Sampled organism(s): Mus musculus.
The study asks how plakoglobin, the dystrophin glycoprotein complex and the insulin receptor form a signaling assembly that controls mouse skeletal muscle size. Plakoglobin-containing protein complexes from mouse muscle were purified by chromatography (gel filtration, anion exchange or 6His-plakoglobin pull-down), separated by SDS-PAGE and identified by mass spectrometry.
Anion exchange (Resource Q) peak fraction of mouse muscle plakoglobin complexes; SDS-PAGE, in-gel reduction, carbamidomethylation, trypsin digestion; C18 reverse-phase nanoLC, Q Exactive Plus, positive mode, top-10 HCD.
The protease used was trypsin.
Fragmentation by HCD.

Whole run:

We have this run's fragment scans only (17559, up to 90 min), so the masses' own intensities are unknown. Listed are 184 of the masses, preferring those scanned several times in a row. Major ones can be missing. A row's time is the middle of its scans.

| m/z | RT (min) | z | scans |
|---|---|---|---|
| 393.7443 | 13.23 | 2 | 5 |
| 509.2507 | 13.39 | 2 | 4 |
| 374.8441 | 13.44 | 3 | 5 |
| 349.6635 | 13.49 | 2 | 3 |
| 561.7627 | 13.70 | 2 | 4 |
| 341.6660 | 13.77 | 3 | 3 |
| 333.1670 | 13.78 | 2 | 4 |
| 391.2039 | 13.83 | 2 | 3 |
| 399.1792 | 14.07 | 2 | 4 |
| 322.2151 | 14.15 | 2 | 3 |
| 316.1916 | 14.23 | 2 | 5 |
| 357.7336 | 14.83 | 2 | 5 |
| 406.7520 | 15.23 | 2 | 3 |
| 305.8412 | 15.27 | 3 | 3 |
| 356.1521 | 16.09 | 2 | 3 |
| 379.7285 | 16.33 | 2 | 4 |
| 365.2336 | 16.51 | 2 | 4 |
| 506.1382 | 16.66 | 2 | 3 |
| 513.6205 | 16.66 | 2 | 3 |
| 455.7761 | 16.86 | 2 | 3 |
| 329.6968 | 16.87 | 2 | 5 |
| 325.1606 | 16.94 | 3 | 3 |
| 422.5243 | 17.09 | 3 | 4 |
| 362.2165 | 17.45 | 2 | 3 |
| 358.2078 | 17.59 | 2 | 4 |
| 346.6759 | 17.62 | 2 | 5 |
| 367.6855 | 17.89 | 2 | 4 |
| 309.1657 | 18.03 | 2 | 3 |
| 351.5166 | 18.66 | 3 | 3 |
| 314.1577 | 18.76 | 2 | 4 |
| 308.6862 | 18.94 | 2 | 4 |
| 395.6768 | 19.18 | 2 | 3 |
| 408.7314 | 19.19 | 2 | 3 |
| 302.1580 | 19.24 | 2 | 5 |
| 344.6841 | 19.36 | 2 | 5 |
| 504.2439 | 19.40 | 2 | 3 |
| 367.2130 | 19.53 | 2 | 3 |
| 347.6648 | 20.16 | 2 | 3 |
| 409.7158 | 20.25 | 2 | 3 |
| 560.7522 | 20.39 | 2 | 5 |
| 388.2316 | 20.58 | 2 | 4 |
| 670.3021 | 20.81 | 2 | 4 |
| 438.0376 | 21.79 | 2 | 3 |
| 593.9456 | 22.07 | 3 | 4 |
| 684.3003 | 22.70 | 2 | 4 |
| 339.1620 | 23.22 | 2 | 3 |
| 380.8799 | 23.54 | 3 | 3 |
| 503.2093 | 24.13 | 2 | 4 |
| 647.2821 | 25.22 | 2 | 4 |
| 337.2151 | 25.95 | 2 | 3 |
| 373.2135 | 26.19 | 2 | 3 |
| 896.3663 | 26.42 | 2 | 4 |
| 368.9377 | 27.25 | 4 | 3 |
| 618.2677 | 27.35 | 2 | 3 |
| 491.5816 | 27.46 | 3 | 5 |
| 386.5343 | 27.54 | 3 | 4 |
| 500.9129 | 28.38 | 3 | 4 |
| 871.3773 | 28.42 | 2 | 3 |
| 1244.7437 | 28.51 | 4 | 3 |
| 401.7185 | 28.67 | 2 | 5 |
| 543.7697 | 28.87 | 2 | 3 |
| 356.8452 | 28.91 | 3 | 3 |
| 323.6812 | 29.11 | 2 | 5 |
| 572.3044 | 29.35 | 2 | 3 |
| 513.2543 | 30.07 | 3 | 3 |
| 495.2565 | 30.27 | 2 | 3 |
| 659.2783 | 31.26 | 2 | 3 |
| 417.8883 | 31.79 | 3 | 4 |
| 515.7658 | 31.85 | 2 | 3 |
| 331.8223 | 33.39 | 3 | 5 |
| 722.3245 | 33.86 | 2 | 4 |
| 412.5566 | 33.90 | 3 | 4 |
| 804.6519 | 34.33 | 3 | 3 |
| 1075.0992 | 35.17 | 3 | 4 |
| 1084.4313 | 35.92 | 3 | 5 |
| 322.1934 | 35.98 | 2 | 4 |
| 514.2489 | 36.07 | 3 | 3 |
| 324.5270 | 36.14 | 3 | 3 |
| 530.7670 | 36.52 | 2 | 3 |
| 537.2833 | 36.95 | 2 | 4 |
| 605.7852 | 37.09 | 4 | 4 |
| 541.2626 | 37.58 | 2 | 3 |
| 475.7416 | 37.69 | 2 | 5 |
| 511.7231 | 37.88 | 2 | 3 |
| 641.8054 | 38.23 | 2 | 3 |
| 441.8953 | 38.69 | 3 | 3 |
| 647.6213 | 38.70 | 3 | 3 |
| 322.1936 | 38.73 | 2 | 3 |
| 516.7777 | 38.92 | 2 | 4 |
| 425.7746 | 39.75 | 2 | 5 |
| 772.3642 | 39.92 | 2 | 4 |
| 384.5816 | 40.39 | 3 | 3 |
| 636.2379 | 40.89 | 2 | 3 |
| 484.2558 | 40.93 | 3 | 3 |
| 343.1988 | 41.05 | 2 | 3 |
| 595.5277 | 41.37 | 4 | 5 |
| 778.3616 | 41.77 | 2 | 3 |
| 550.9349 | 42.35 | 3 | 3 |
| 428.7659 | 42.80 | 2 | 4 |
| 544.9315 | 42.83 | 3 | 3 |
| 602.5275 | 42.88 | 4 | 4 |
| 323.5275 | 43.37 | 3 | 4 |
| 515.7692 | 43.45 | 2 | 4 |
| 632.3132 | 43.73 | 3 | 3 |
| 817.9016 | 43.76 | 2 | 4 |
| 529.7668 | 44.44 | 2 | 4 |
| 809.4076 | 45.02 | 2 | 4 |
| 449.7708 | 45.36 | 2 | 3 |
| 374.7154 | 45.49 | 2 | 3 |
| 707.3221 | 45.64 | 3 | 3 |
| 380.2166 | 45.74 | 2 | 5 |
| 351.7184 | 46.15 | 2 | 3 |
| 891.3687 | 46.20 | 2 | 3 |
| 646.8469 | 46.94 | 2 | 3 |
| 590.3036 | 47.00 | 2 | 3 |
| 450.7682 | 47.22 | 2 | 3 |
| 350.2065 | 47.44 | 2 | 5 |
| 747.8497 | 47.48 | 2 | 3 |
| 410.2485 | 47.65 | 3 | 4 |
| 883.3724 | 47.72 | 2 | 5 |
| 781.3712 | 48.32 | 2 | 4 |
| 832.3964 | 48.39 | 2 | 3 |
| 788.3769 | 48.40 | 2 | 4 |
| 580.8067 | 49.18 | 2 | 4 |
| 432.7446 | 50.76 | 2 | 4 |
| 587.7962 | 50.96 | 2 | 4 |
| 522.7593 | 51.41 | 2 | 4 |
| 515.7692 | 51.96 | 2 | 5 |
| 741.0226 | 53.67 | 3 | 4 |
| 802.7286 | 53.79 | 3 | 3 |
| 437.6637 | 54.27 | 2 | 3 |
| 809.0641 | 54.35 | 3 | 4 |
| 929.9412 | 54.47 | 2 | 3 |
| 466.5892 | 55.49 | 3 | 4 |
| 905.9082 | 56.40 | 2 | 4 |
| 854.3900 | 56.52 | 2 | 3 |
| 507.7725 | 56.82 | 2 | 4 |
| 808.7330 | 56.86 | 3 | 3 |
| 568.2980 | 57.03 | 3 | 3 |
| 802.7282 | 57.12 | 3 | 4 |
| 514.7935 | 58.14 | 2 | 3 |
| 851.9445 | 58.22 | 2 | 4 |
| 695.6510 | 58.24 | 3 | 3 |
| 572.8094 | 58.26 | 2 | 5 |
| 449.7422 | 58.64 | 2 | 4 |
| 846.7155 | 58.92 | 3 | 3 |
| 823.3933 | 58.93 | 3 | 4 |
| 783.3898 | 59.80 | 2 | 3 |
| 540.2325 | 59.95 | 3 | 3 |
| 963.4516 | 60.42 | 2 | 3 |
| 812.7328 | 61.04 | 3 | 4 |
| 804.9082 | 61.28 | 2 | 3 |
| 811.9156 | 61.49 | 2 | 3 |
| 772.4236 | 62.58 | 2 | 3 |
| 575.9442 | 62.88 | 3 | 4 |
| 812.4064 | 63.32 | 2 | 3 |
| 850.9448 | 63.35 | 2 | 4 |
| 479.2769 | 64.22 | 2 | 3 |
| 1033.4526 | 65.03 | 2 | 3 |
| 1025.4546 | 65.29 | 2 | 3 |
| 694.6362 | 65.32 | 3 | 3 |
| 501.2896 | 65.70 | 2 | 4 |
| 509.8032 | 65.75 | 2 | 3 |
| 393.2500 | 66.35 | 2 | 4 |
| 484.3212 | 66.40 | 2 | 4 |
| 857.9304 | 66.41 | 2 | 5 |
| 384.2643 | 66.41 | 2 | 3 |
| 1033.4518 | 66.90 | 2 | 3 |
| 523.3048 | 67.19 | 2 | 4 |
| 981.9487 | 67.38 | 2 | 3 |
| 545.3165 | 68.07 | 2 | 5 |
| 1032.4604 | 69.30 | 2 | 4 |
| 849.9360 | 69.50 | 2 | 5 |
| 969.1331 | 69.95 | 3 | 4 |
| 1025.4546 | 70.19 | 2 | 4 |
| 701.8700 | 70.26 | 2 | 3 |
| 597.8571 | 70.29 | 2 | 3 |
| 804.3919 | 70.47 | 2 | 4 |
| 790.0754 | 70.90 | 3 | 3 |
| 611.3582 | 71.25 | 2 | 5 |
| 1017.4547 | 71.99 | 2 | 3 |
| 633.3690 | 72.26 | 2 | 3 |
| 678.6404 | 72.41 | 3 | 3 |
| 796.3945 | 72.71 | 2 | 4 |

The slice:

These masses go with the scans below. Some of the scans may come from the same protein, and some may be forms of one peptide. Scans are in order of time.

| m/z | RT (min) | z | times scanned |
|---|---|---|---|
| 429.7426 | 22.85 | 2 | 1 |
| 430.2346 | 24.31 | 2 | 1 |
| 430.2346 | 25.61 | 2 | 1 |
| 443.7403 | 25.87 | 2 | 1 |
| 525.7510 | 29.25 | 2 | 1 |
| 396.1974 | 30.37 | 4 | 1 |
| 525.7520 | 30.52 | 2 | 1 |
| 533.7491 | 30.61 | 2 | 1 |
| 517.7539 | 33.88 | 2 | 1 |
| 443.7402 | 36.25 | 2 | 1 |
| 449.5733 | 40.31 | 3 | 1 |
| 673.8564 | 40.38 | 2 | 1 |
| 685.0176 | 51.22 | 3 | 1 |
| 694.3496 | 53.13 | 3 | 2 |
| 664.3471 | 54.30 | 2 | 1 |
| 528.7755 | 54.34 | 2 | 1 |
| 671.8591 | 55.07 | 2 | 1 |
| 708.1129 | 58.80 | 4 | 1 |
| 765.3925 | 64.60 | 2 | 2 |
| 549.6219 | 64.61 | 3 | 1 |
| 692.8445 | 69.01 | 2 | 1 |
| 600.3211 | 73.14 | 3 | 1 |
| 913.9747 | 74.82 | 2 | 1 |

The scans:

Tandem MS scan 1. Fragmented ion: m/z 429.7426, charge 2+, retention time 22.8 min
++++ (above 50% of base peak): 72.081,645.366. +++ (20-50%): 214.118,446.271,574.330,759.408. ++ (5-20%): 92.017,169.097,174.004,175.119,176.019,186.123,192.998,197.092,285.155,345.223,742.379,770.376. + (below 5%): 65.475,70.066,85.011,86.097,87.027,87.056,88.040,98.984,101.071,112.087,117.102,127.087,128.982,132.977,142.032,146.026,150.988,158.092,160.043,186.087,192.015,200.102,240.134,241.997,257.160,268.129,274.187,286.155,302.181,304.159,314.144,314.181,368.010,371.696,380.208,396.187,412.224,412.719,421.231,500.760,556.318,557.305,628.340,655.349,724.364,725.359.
Labelled peaks: 72.081 imm. V, 87.056 imm. N, 101.071 imm. Q, 112.087 imm. R-17, 158.092 y1-17, 175.119 y1, 186.087 internal NA, 186.123 a2, 197.092 b2-17, 200.102 internal AQ, 214.118 b2, 257.160 a3, 268.129 b3-17, 274.187 y2, 285.155 b3, 314.144 internal NAQ, 314.181 y6-18^2, 345.223 y3, 371.696 y7-17^2, 380.208 y7^2, 396.187 b4-17, 421.231 p-17^2, 446.271 y4, 556.318 y5-18, 557.305 y5-17, 574.330 y5, 628.340 y6-17, 645.366 y6, 742.379 y7-17, 759.408 y7
First choice: VNAQTAVR 0.99
Protein: Myomesin 2 (Myom2, Q14BI5)

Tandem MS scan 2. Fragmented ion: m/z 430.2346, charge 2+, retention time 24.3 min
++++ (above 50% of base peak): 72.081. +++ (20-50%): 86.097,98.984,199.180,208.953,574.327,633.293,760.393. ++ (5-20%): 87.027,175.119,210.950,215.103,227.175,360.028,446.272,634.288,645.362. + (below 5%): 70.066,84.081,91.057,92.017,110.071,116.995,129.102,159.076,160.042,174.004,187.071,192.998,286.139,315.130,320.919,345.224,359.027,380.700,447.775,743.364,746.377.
Compared with scan 1, this peptide measures about 0.98 Da heavier. The peaks in common include scan 1's y1, y3, y4, y5 and y6. Moved by the same mass, divided by the ion's charge: that scan's b2 to 215.103, b3 to 286.139, y7 to 760.393, y7^2 to 380.700.
Labelled peaks: 72.081 imm. V, 159.076 internal N[+0.9840]A-28, 175.119 y1, 187.071 internal N[+0.9840]A, 215.103 b2, 286.139 b3, 315.130 internal N[+0.9840]AQ, 345.224 y3, 380.700 y7^2, 446.272 y4, 574.327 y5, 645.362 y6, 743.364 y7-17, 760.393 y7
First choice: VN[+0.9840]AQTAVR 0.99
Protein: Myomesin 2 (Myom2, Q14BI5)

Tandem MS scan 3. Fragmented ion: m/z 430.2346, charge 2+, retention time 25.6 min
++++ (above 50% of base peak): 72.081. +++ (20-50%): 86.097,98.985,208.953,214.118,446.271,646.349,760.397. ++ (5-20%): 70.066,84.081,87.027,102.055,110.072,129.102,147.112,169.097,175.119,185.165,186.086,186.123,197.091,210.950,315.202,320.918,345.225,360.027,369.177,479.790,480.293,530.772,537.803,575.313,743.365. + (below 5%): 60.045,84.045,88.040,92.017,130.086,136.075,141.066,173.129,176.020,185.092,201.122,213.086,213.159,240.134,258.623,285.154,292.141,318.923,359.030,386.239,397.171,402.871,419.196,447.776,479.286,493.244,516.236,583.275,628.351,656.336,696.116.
The same precursor as scan 2. A modification may sit on another residue here, which would move the fragments between the two sites. The peaks in common include scan 2's y1, y3, y4 and y7.
Labelled peaks: 72.081 imm. V, 175.119 y1, 186.086 internal NA, 186.123 a2, 197.091 b2-17, 214.118 b2, 285.154 b3, 345.225 y3, 397.171 b4-17, 446.271 y4, 575.313 y5, 646.349 y6, 743.365 y7-17, 760.397 y7
First choice: VNAQ[+0.9840]TAVR 0.99
Protein: Myomesin 2 (Myom2, Q14BI5)

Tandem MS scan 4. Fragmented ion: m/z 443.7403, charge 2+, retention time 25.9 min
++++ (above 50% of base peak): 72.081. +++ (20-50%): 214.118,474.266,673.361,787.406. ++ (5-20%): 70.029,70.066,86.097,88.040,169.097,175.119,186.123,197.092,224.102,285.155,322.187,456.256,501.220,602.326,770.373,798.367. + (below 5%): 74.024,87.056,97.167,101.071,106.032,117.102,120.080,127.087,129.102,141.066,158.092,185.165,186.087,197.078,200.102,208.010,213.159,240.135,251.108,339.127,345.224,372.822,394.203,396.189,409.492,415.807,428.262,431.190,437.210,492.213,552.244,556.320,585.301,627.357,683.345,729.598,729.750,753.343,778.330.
Relative to scan 1, the neutral mass is about 28.00 Da heavier. Shared peaks include scan 1's b2, b3, y1 and y3. Shifted by that mass, divided by the ion's charge: scan 1's y4 to 474.266, y5 to 602.326, y6 to 673.361, y7 to 787.406, y7^2 to 394.203.
Labelled peaks: 72.081 imm. V, 87.056 imm. N, 101.071 imm. Q, 158.092 y1-17, 175.119 y1, 186.087 internal NA, 186.123 a2, 197.092 b2-17, 200.102 internal AQ, 214.118 b2, 285.155 b3, 345.224 y3, 394.203 y7^2, 396.189 b4-17, 456.256 y4-18, 474.266 y4, 585.301 y5-17, 602.326 y5, 673.361 y6, 770.373 y7-17, 787.406 y7
First choice: VNAQT[+27.9949]AVR 0.90
Protein: Myomesin 2 (Myom2, Q14BI5)

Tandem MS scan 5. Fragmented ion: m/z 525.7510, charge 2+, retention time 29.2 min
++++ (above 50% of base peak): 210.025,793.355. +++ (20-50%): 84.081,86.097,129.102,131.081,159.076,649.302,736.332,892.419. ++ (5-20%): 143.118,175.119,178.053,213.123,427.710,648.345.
Labelled peaks: 131.081 a2, 159.076 b2, 175.119 y1, 649.302 y5, 736.332 y6, 793.355 y7, 892.419 y8
First choice: SAVGSGSW[+15.9949]QR 0.70; other 0.30
Protein: Myomesin 2 (Myom2, Q14BI5), if the peptide is right

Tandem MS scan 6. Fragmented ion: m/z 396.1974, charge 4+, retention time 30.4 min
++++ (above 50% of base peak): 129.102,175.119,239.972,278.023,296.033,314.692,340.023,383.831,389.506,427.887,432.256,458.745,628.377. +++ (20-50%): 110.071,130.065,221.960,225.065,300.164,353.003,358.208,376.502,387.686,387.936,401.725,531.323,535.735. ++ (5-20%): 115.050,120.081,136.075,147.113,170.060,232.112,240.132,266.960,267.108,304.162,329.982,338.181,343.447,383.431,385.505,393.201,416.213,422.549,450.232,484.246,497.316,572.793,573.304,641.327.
Labelled peaks: 110.071 imm. H, 175.119 y1, 304.162 y2, 314.692 y5^2, 358.208 y6^2, 401.725 y7^2, 427.887 y11^3, 432.256 y3, 450.232 y8-17^2, 458.745 y8^2, 531.323 y4, 628.377 y5, 641.327 y11^2
First choice: NWHEVNSSPVKER 0.90
Protein: Myomesin 2 (Myom2, Q14BI5)

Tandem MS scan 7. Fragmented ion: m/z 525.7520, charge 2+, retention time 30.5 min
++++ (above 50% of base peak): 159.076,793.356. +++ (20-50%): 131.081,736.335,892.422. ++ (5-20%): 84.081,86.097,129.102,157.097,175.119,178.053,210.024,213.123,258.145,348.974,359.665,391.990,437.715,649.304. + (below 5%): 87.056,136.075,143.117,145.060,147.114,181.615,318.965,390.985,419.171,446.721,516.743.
Labelled peaks: 129.102 internal VG-28, 131.081 a2, 145.060 internal GS, 157.097 internal VG, 159.076 b2, 175.119 y1, 258.145 b3, 359.665 y6-18^2, 437.715 y8-18^2, 446.721 y8^2, 516.743 p-18^2, 649.304 y5, 736.335 y6, 793.356 y7, 892.422 y8
First choice: SAVGSGSW[+15.9949]QR 0.70; other 0.30
Protein: Myomesin 2 (Myom2, Q14BI5), if the peptide is right

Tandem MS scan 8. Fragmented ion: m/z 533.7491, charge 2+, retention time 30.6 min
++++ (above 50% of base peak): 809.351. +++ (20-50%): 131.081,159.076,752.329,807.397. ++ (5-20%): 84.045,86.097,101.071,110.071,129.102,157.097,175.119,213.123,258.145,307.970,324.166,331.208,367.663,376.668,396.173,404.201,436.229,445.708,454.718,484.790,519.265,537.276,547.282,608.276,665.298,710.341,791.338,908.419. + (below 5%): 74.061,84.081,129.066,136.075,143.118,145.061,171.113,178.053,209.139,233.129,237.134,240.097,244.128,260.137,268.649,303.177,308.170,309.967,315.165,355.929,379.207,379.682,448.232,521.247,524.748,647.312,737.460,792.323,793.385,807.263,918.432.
Labelled peaks: 84.045 imm. Q-17, 101.071 imm. Q, 129.102 internal VG-28, 131.081 a2, 143.118 internal AV-28, 145.061 internal GS, 157.097 internal VG, 159.076 b2, 171.113 internal AV, 175.119 y1, 244.128 internal VGS, 258.145 b3, 303.177 y2, 315.165 b4, 367.663 y6-18^2, 376.668 y6^2, 396.173 y7-18^2, 445.708 y8-18^2, 454.718 y8^2, 521.247 y3, 524.748 p-18^2, 608.276 y4, 665.298 y5, 752.329 y6, 791.338 y7-18, 792.323 y7-17, 809.351 y7, 908.419 y8
First choice: SAVGSGSW[+31.9898]QR 0.90
Protein: Myomesin 2 (Myom2, Q14BI5)

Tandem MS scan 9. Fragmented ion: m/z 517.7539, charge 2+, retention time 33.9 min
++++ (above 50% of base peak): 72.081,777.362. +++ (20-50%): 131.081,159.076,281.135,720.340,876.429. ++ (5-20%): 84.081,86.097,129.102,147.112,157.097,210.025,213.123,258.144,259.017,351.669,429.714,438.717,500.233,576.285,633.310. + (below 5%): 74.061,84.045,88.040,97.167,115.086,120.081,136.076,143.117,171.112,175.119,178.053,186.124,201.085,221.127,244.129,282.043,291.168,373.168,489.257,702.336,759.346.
Against scan 8, this peptide measures about 31.99 Da lighter. Recurring here: scan 8's b2, b3 and y1. Shifted by that mass: scan 8's y3 to 489.257, y4 to 576.285, y5 to 633.310, y6 to 720.340, y7 to 777.362.
Labelled peaks: 72.081 imm. V, 84.045 imm. Q-17, 129.102 internal VG-28, 131.081 a2, 143.117 internal AV-28, 157.097 internal VG, 159.076 b2, 171.112 internal AV, 175.119 y1, 244.129 internal VGS, 258.144 b3, 351.669 y6-18^2, 429.714 y8-18^2, 438.717 y8^2, 489.257 y3, 576.285 y4, 633.310 y5, 702.336 y6-18, 720.340 y6, 759.346 y7-18, 777.362 y7, 876.429 y8
First choice: SAVGSGSWQR 0.99
Protein: Myomesin 2 (Myom2, Q14BI5)

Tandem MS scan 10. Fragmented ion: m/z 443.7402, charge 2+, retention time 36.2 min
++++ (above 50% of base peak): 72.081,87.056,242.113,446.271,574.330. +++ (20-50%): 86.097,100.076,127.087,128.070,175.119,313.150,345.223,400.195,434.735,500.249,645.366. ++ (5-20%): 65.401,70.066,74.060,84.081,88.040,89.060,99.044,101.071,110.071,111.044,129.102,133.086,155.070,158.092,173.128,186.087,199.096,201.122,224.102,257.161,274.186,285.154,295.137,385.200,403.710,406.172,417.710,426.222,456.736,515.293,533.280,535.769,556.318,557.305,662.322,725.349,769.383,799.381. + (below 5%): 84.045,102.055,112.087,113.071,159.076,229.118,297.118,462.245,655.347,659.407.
Against scan 1, this peptide measures about 28.00 Da heavier. Shared peaks include that scan's y1, y2, y3, y4, y5 and y6. Shifted by that mass: scan 1's b2 to 242.113, b3 to 313.150.
Labelled peaks: 72.081 imm. V, 74.060 imm. T, 84.045 imm. Q-17, 87.056 imm. N, 100.076 a1, 101.071 imm. Q, 112.087 imm. R-17, 128.070 b1, 158.092 y1-17, 175.119 y1, 186.087 internal NA, 224.102 b2-18, 242.113 b2, 257.161 y2-17, 274.186 y2, 285.154 a3, 295.137 b3-18, 313.150 b3, 345.223 y3, 434.735 p-18^2, 446.271 y4, 556.318 y5-18, 557.305 y5-17, 574.330 y5, 645.366 y6
First choice: [+27.9949]-VNAQTAVR 0.90
Protein: Myomesin 2 (Myom2, Q14BI5)

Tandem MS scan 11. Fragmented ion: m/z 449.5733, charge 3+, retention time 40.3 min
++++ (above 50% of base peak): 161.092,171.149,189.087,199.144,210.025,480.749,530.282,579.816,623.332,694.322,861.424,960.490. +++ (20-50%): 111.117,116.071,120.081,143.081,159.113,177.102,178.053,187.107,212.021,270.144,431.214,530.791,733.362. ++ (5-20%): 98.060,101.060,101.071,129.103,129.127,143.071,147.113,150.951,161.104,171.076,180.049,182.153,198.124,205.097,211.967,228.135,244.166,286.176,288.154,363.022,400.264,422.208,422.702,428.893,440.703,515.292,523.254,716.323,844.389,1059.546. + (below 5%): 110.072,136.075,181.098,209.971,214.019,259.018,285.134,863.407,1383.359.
Labelled peaks: 101.071 imm. Q, 129.103 y1-18, 147.113 y1, 159.113 internal SV-28, 161.092 a2, 171.076 b2-18, 171.149 internal VV-28, 187.107 internal SV, 189.087 b2, 199.144 internal VV, 228.135 internal VQ, 244.166 y2, 270.144 b3-18, 286.176 internal SVV, 288.154 b3, 400.264 y3, 422.208 y6-18^2, 422.702 y6-17^2, 431.214 y6^2, 480.749 y7^2, 515.292 y4, 530.282 y8^2, 579.816 y9^2, 623.332 y10^2, 733.362 y5, 844.389 y6-17, 861.424 y6, 960.490 y7
First choice: TSVVVQW[+31.9898]DRPK 0.90
Protein: Myomesin 2 (Myom2, Q14BI5)

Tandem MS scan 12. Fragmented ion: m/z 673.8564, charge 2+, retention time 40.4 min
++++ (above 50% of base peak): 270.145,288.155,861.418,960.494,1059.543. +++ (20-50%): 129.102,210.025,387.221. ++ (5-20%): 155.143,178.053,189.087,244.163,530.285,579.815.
The same neutral mass as scan 11, at another charge and at about the same time. Shared peaks include that scan's b2, b3, y2, y6, y7, y8^2 and y9^2.
Labelled peaks: 129.102 y1-18, 189.087 b2, 244.163 y2, 270.145 b3-18, 288.155 b3, 387.221 b4, 530.285 y8^2, 579.815 y9^2, 861.418 y6, 960.494 y7, 1059.543 y8
First choice: TSVVVQW[+31.9898]DRPK 0.85; other 0.15
Protein: Myomesin 2 (Myom2, Q14BI5)

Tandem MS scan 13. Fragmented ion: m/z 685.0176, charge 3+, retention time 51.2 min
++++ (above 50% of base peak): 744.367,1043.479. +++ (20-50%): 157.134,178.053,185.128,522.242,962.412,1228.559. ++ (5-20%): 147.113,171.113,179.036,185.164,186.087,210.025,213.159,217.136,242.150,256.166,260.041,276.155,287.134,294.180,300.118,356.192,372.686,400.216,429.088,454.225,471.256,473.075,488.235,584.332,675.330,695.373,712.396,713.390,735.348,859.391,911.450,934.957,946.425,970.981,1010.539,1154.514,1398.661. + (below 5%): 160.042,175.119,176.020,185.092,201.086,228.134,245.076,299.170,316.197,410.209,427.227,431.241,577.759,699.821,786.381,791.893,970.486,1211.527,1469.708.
Labelled peaks: 147.113 y1, 157.134 a2, 171.113 internal GI, 185.092 internal PS, 185.128 b2, 186.087 internal GQ, 228.134 internal NL, 242.150 internal LAG, 256.166 b3, 287.134 internal ATN, 294.180 y2, 299.170 internal NLA, 300.118 internal PSD, 356.192 internal NLAG, 372.686 y6^2, 400.216 internal ATNL, 431.241 y3, 454.225 b5-17, 471.256 b5, 522.242 y9^2, 577.759 y10-17^2, 584.332 b6, 695.373 b8-17, 712.396 b8, 735.348 y14^2, 744.367 y6, 791.893 y15^2, 859.391 y7, 934.957 y18^2, 946.425 y8, 970.486 y19^2, 970.981 y19^2 M+1, 1043.479 y9, 1154.514 y10-17, 1211.527 y11-17, 1228.559 y11, 1398.661 y13, 1469.708 y14
First choice: IAATNLAGIGQPSDPSEHFK 0.99
Protein: Myomesin 2 (Myom2, Q14BI5)

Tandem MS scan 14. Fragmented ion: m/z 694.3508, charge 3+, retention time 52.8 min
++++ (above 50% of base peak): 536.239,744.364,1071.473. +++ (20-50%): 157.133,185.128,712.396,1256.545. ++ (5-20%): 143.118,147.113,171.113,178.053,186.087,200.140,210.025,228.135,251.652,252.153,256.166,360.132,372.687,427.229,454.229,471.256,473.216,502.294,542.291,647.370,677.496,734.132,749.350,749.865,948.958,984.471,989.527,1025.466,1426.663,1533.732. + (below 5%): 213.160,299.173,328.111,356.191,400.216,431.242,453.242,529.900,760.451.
Relative to scan 13, the neutral mass is about 28.00 Da heavier. Shared peaks include scan 13's b2, b3, b5, b8, y1, y3, y6 and y6^2. Shifted by that mass, divided by the ion's charge: scan 13's y9 to 1071.473, y9^2 to 536.239, y11 to 1256.545, y13 to 1426.663, y14^2 to 749.350.
Labelled peaks: 143.118 internal GI-28, 147.113 y1, 157.133 a2, 171.113 internal GI, 185.128 b2, 186.087 internal GQ, 200.140 internal NL-28, 228.135 internal NL, 256.166 b3, 299.173 internal NLA, 328.111 internal PS[+27.9949]D, 356.191 internal NLAG, 372.687 y6^2, 400.216 internal ATNL, 431.242 y3, 453.242 b5-18, 454.229 b5-17, 471.256 b5, 536.239 y9^2, 712.396 b8, 744.364 y6, 749.350 y14^2, 948.958 y18^2, 984.471 y19^2, 1071.473 y9, 1256.545 y11, 1426.663 y13
First choice: IAATNLAGIGQPS[+27.9949]DPSEHFK 0.85; other 0.15
Protein: Myomesin 2 (Myom2, Q14BI5)

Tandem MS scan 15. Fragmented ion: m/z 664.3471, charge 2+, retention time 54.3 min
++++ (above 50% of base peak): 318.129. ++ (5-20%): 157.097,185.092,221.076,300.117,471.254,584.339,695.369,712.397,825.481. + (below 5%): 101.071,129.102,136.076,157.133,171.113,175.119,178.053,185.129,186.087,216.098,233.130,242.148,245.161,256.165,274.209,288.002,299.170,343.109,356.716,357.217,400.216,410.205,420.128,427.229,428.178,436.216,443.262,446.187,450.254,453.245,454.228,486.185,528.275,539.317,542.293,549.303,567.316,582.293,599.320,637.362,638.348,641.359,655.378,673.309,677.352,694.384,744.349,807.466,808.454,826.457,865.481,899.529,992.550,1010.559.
Relative to scan 13, this peptide measures about 725.35 Da lighter. Recurring here: scan 13's b2, b3, b5, b6 and b8. Moved by the same mass: scan 13's y8 to 221.076 (y2 here), y9 to 318.129 (y3 here), y13 to 673.309 (y7 here), y14 to 744.349 (y8 here).
Labelled peaks: 101.071 imm. Q, 157.097 internal PS-28, 157.133 a2, 171.113 internal GI, 185.092 internal PS, 185.129 b2, 186.087 internal GQ, 216.098 internal TN, 221.076 y2, 242.148 internal LAG, 256.165 b3, 299.170 internal NLA, 300.117 y3-18, 318.129 y3, 400.216 internal ATNL, 428.178 y4-18, 443.262 a5, 446.187 y4, 453.245 b5-18, 454.228 b5-17, 471.254 b5, 486.185 y5-17, 567.316 b6-17, 584.339 b6, 637.362 b7-18, 638.348 b7-17, 655.378 b7, 673.309 y7, 694.384 b8-18, 695.369 b8-17, 712.397 b8, 744.349 y8, 807.466 b9-18, 808.454 b9-17, 825.481 b9, 865.481 b10-17, 992.550 b11-18, 1010.559 b11
First choice: IAATNLAGIGQPSD 0.99
Protein: Myomesin 2 (Myom2, Q14BI5)

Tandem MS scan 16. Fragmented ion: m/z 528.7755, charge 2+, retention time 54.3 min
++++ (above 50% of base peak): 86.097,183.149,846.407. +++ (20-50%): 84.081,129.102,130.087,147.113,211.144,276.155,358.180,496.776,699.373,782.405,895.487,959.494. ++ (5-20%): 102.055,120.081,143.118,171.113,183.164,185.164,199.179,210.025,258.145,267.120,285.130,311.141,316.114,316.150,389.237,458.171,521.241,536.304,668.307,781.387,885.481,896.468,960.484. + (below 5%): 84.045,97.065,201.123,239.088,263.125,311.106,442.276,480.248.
Labelled peaks: 84.045 imm. E-18, 84.081 imm. K-17, 86.097 imm. L/I, 102.055 imm. E, 120.081 imm. F, 129.102 y1-18, 130.087 y1-17, 147.113 y1, 183.149 a2, 211.144 b2, 258.145 y2-18, 276.155 y2, 311.106 internal M[+15.9949]Y, 311.141 internal YF, 358.180 b3, 389.237 y3, 458.171 internal M[+15.9949]YF, 480.248 y7^2, 496.776 p-64^2, 521.241 b4, 536.304 y4, 668.307 b5, 699.373 y5, 781.387 b6, 782.405 y6-64, 846.407 y6, 895.487 y7-64, 959.494 y7
First choice: PLM[+15.9949]YFIEK 0.99
Protein: Myomesin 2 (Myom2, Q14BI5)

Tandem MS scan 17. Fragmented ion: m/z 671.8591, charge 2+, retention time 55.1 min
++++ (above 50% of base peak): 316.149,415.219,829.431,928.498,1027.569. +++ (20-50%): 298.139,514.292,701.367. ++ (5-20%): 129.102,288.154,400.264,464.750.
Labelled peaks: 129.102 y1-18, 288.154 a3, 298.139 b3-18, 316.149 b3, 400.264 y3, 415.219 b4, 464.750 y7^2, 514.292 b5, 701.367 y5, 829.431 y6, 928.498 y7, 1027.569 y8
First choice: [+27.9949]-TSVVVQWDRPK 0.80; TS[+27.9949]VVVQWDRPK 0.05; other 0.15
The doubt is over which residue is modified.
Protein: Myomesin 2 (Myom2, Q14BI5)

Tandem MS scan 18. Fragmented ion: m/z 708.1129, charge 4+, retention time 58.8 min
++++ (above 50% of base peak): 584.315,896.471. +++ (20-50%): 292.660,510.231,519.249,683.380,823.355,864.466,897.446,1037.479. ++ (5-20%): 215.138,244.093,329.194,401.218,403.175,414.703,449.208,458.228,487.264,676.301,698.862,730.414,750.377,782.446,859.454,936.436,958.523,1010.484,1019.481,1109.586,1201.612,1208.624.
Labelled peaks: 215.138 internal IT, 244.093 internal QD, 292.660 y6^2, 329.194 y3, 403.175 b8-18^2, 487.264 y5, 510.231 b5, 519.249 b10^2, 584.315 y6, 676.301 b7-18, 683.380 y7, 782.446 y8, 823.355 b8, 896.471 y17^2, 936.436 b9, 1019.481 b10-18, 1037.479 b10, 1208.624 y23-18^2
First choice: HGLSDPSEITPPIQAQDM[+15.9949]IVVPSAPGR via the M+1 peak 0.80; other 0.20
Protein: Myomesin 2 (Myom2, Q14BI5), if the peptide is right

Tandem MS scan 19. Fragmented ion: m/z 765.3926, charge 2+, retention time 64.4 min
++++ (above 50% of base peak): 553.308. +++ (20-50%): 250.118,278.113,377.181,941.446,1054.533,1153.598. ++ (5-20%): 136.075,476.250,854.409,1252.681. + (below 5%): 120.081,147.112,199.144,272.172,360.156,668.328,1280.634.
Labelled peaks: 136.075 imm. Y, 199.144 internal VV, 250.118 a2, 272.172 y2, 278.113 b2, 360.156 b3-17, 377.181 b3, 476.250 b4, 553.308 y5, 854.409 y7, 941.446 y8, 1054.533 y9, 1153.598 y10
First choice: NYVVLSWDPPSPR 0.99
Protein: Myomesin 2 (Myom2, Q14BI5)

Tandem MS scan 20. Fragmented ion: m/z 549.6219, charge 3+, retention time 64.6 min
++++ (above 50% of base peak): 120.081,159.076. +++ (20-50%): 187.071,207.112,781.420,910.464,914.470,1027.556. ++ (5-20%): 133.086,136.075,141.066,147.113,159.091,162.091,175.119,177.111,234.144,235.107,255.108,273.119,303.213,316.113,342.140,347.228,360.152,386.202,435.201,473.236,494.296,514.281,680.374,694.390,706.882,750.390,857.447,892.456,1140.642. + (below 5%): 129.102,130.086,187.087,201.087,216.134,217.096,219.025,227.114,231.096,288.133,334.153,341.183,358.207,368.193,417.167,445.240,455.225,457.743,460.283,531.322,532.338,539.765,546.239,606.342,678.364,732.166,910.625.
Labelled peaks: 120.081 imm. F, 136.075 imm. Y, 141.066 internal SA-18, 159.076 internal SA, 175.119 y1, 207.112 a2, 217.096 b2-18, 235.107 b2, 273.119 internal GGSA, 303.213 y2, 457.743 y7^2, 514.281 y8^2, 531.322 y4, 606.342 y10^2, 678.364 y12^2, 694.390 y5, 706.882 y13^2, 750.390 y14^2, 857.447 y6, 914.470 y7, 1027.556 y8, 1140.642 y9
First choice: FSGGSAIIGYYLDKR 0.99
Protein: Myomesin 2 (Myom2, Q14BI5)

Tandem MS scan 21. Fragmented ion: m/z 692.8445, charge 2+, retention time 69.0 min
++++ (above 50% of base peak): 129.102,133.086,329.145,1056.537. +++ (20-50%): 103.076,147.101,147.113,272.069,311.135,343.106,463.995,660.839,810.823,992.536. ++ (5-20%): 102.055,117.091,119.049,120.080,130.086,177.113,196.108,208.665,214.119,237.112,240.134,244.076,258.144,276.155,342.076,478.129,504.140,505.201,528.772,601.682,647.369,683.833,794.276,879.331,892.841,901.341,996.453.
Relative to scan 16, the neutral mass is about 328.14 Da heavier. The peaks in common include that scan's y1 and y2. Moved by the same mass: scan 16's b5 to 996.453 (b8 here).
Labelled peaks: 102.055 imm. E, 120.080 imm. F, 129.102 y1-18, 130.086 y1-17, 147.113 y1, 196.108 b2-18, 214.119 b2, 258.144 y2-18, 276.155 y2, 311.135 b3-18, 329.145 b3, 528.772 y8^2, 683.833 p-18^2, 996.453 b8, 1056.537 y8
First choice: [+27.9949]-GKDPLM[+15.9949]YFIEK 0.85; other 0.15
Protein: Myomesin 2 (Myom2, Q14BI5)

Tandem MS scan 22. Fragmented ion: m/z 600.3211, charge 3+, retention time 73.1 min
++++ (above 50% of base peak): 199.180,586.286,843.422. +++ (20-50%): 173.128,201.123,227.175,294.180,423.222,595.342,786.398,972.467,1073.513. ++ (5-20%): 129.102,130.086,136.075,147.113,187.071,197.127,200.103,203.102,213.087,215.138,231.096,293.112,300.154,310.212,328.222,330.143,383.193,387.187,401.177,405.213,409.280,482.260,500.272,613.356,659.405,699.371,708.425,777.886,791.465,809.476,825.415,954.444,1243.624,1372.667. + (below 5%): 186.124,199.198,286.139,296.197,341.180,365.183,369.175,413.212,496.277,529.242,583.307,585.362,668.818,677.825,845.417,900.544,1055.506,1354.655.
Labelled peaks: 129.102 y1-18, 130.086 y1-17, 136.075 imm. Y, 147.113 y1, 173.128 internal TV-28, 187.071 internal EG, 197.127 internal LT-18, 199.180 a2, 201.123 internal TV, 203.102 internal TE-28, 213.087 internal TE-18, 215.138 internal LT, 227.175 b2, 231.096 internal TE, 286.139 internal VEG, 293.112 internal YE, 294.180 y2, 300.154 internal EGL, 310.212 b3-18, 328.222 b3, 341.180 y5-18^2, 387.187 internal TVEG, 405.213 y3-18, 409.280 b4-18, 413.212 y7-18^2, 423.222 y3, 585.362 a6, 586.286 y4, 595.342 b6-18, 613.356 b6, 677.825 y12-18^2, 699.371 y5, 708.425 b7-18, 777.886 y14-18^2, 786.398 y6, 809.476 b8-18, 825.415 y7-18, 843.422 y7, 954.444 y8-18, 972.467 y8, 1055.506 y9-18, 1073.513 y9, 1243.624 y11, 1354.655 y12-18, 1372.667 y12
First choice: ILTVEGLTEGSLYEFK 0.99
Protein: Myomesin 2 (Myom2, Q14BI5)

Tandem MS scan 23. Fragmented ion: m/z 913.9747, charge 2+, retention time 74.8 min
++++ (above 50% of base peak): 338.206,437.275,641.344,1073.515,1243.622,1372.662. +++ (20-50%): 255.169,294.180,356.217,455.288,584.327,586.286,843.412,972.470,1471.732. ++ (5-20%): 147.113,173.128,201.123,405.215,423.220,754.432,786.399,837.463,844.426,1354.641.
Compared with scan 22, the neutral mass is about 27.99 Da heavier. Shared peaks include scan 22's y3, y4, y6, y7, y8, y9, y11 and y12. Moved by the same mass: scan 22's b2 to 255.169, b3 to 356.217, b6 to 641.344.
Labelled peaks: 147.113 y1, 173.128 internal TV-28, 201.123 internal TV, 255.169 b2, 294.180 y2, 338.206 b3-18, 356.217 b3, 405.215 y3-18, 423.220 y3, 437.275 b4-18, 455.288 b4, 584.327 b5, 586.286 y4, 641.344 b6, 754.432 b7, 786.399 y6, 837.463 b8-18, 843.412 y7, 972.470 y8, 1073.515 y9, 1243.622 y11, 1354.641 y12-18, 1372.662 y12, 1471.732 y13
First choice: [+27.9949]-ILTVEGLTEGSLYEFK 0.90
Protein: Myomesin 2 (Myom2, Q14BI5)

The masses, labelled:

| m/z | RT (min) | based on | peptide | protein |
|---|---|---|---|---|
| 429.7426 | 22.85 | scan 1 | VNAQTAVR | Myom2 |
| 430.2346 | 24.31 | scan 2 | VN[+0.9840]AQTAVR | Myom2 |
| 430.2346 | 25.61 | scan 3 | VNAQ[+0.9840]TAVR | Myom2 |
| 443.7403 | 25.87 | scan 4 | VNAQT[+27.9949]AVR | Myom2 |
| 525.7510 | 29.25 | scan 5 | SAVGSGSW[+15.9949]QR (uncertain) | Myom2, if the peptide is right |
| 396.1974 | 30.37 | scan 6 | NWHEVNSSPVKER | Myom2 |
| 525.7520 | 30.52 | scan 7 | SAVGSGSW[+15.9949]QR (uncertain) | Myom2, if the peptide is right |
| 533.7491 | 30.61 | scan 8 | SAVGSGSW[+31.9898]QR | Myom2 |
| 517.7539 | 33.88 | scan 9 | SAVGSGSWQR | Myom2 |
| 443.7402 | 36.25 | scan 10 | [+27.9949]-VNAQTAVR | Myom2 |
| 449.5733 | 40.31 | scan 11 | TSVVVQW[+31.9898]DRPK | Myom2 |
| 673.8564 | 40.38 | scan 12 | TSVVVQW[+31.9898]DRPK | Myom2 |
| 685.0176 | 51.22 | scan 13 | IAATNLAGIGQPSDPSEHFK | Myom2 |
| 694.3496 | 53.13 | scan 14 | IAATNLAGIGQPS[+27.9949]DPSEHFK | Myom2 |
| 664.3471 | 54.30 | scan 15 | IAATNLAGIGQPSD | Myom2 |
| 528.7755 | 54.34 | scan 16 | PLM[+15.9949]YFIEK | Myom2 |
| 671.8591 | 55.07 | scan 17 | [+27.9949]-TSVVVQWDRPK (site uncertain) | Myom2 |
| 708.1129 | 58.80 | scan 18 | HGLSDPSEITPPIQAQDM[+15.9949]IVVPSAPGR via the M+1 peak (uncertain) | Myom2, if the peptide is right |
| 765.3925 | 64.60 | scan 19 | NYVVLSWDPPSPR | Myom2 |
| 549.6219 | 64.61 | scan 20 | FSGGSAIIGYYLDKR | Myom2 |
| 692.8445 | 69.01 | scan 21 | [+27.9949]-GKDPLM[+15.9949]YFIEK | Myom2 |
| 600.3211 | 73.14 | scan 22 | ILTVEGLTEGSLYEFK | Myom2 |
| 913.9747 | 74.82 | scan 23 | [+27.9949]-ILTVEGLTEGSLYEFK | Myom2 |

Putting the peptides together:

- Scans 1, 2, 3, 4, 6, 8, 9, 10, 11, 12, 13, 14, 15, 16, 17, 19, 20, 21, 22 and 23: 11 peptides of Myomesin 2 (Myom2, Q14BI5). These scans cover residues 525-566, 626-636, 736-750 and 756-804 of its 1463 residues. Scans 5, 7 and 18 may belong here too.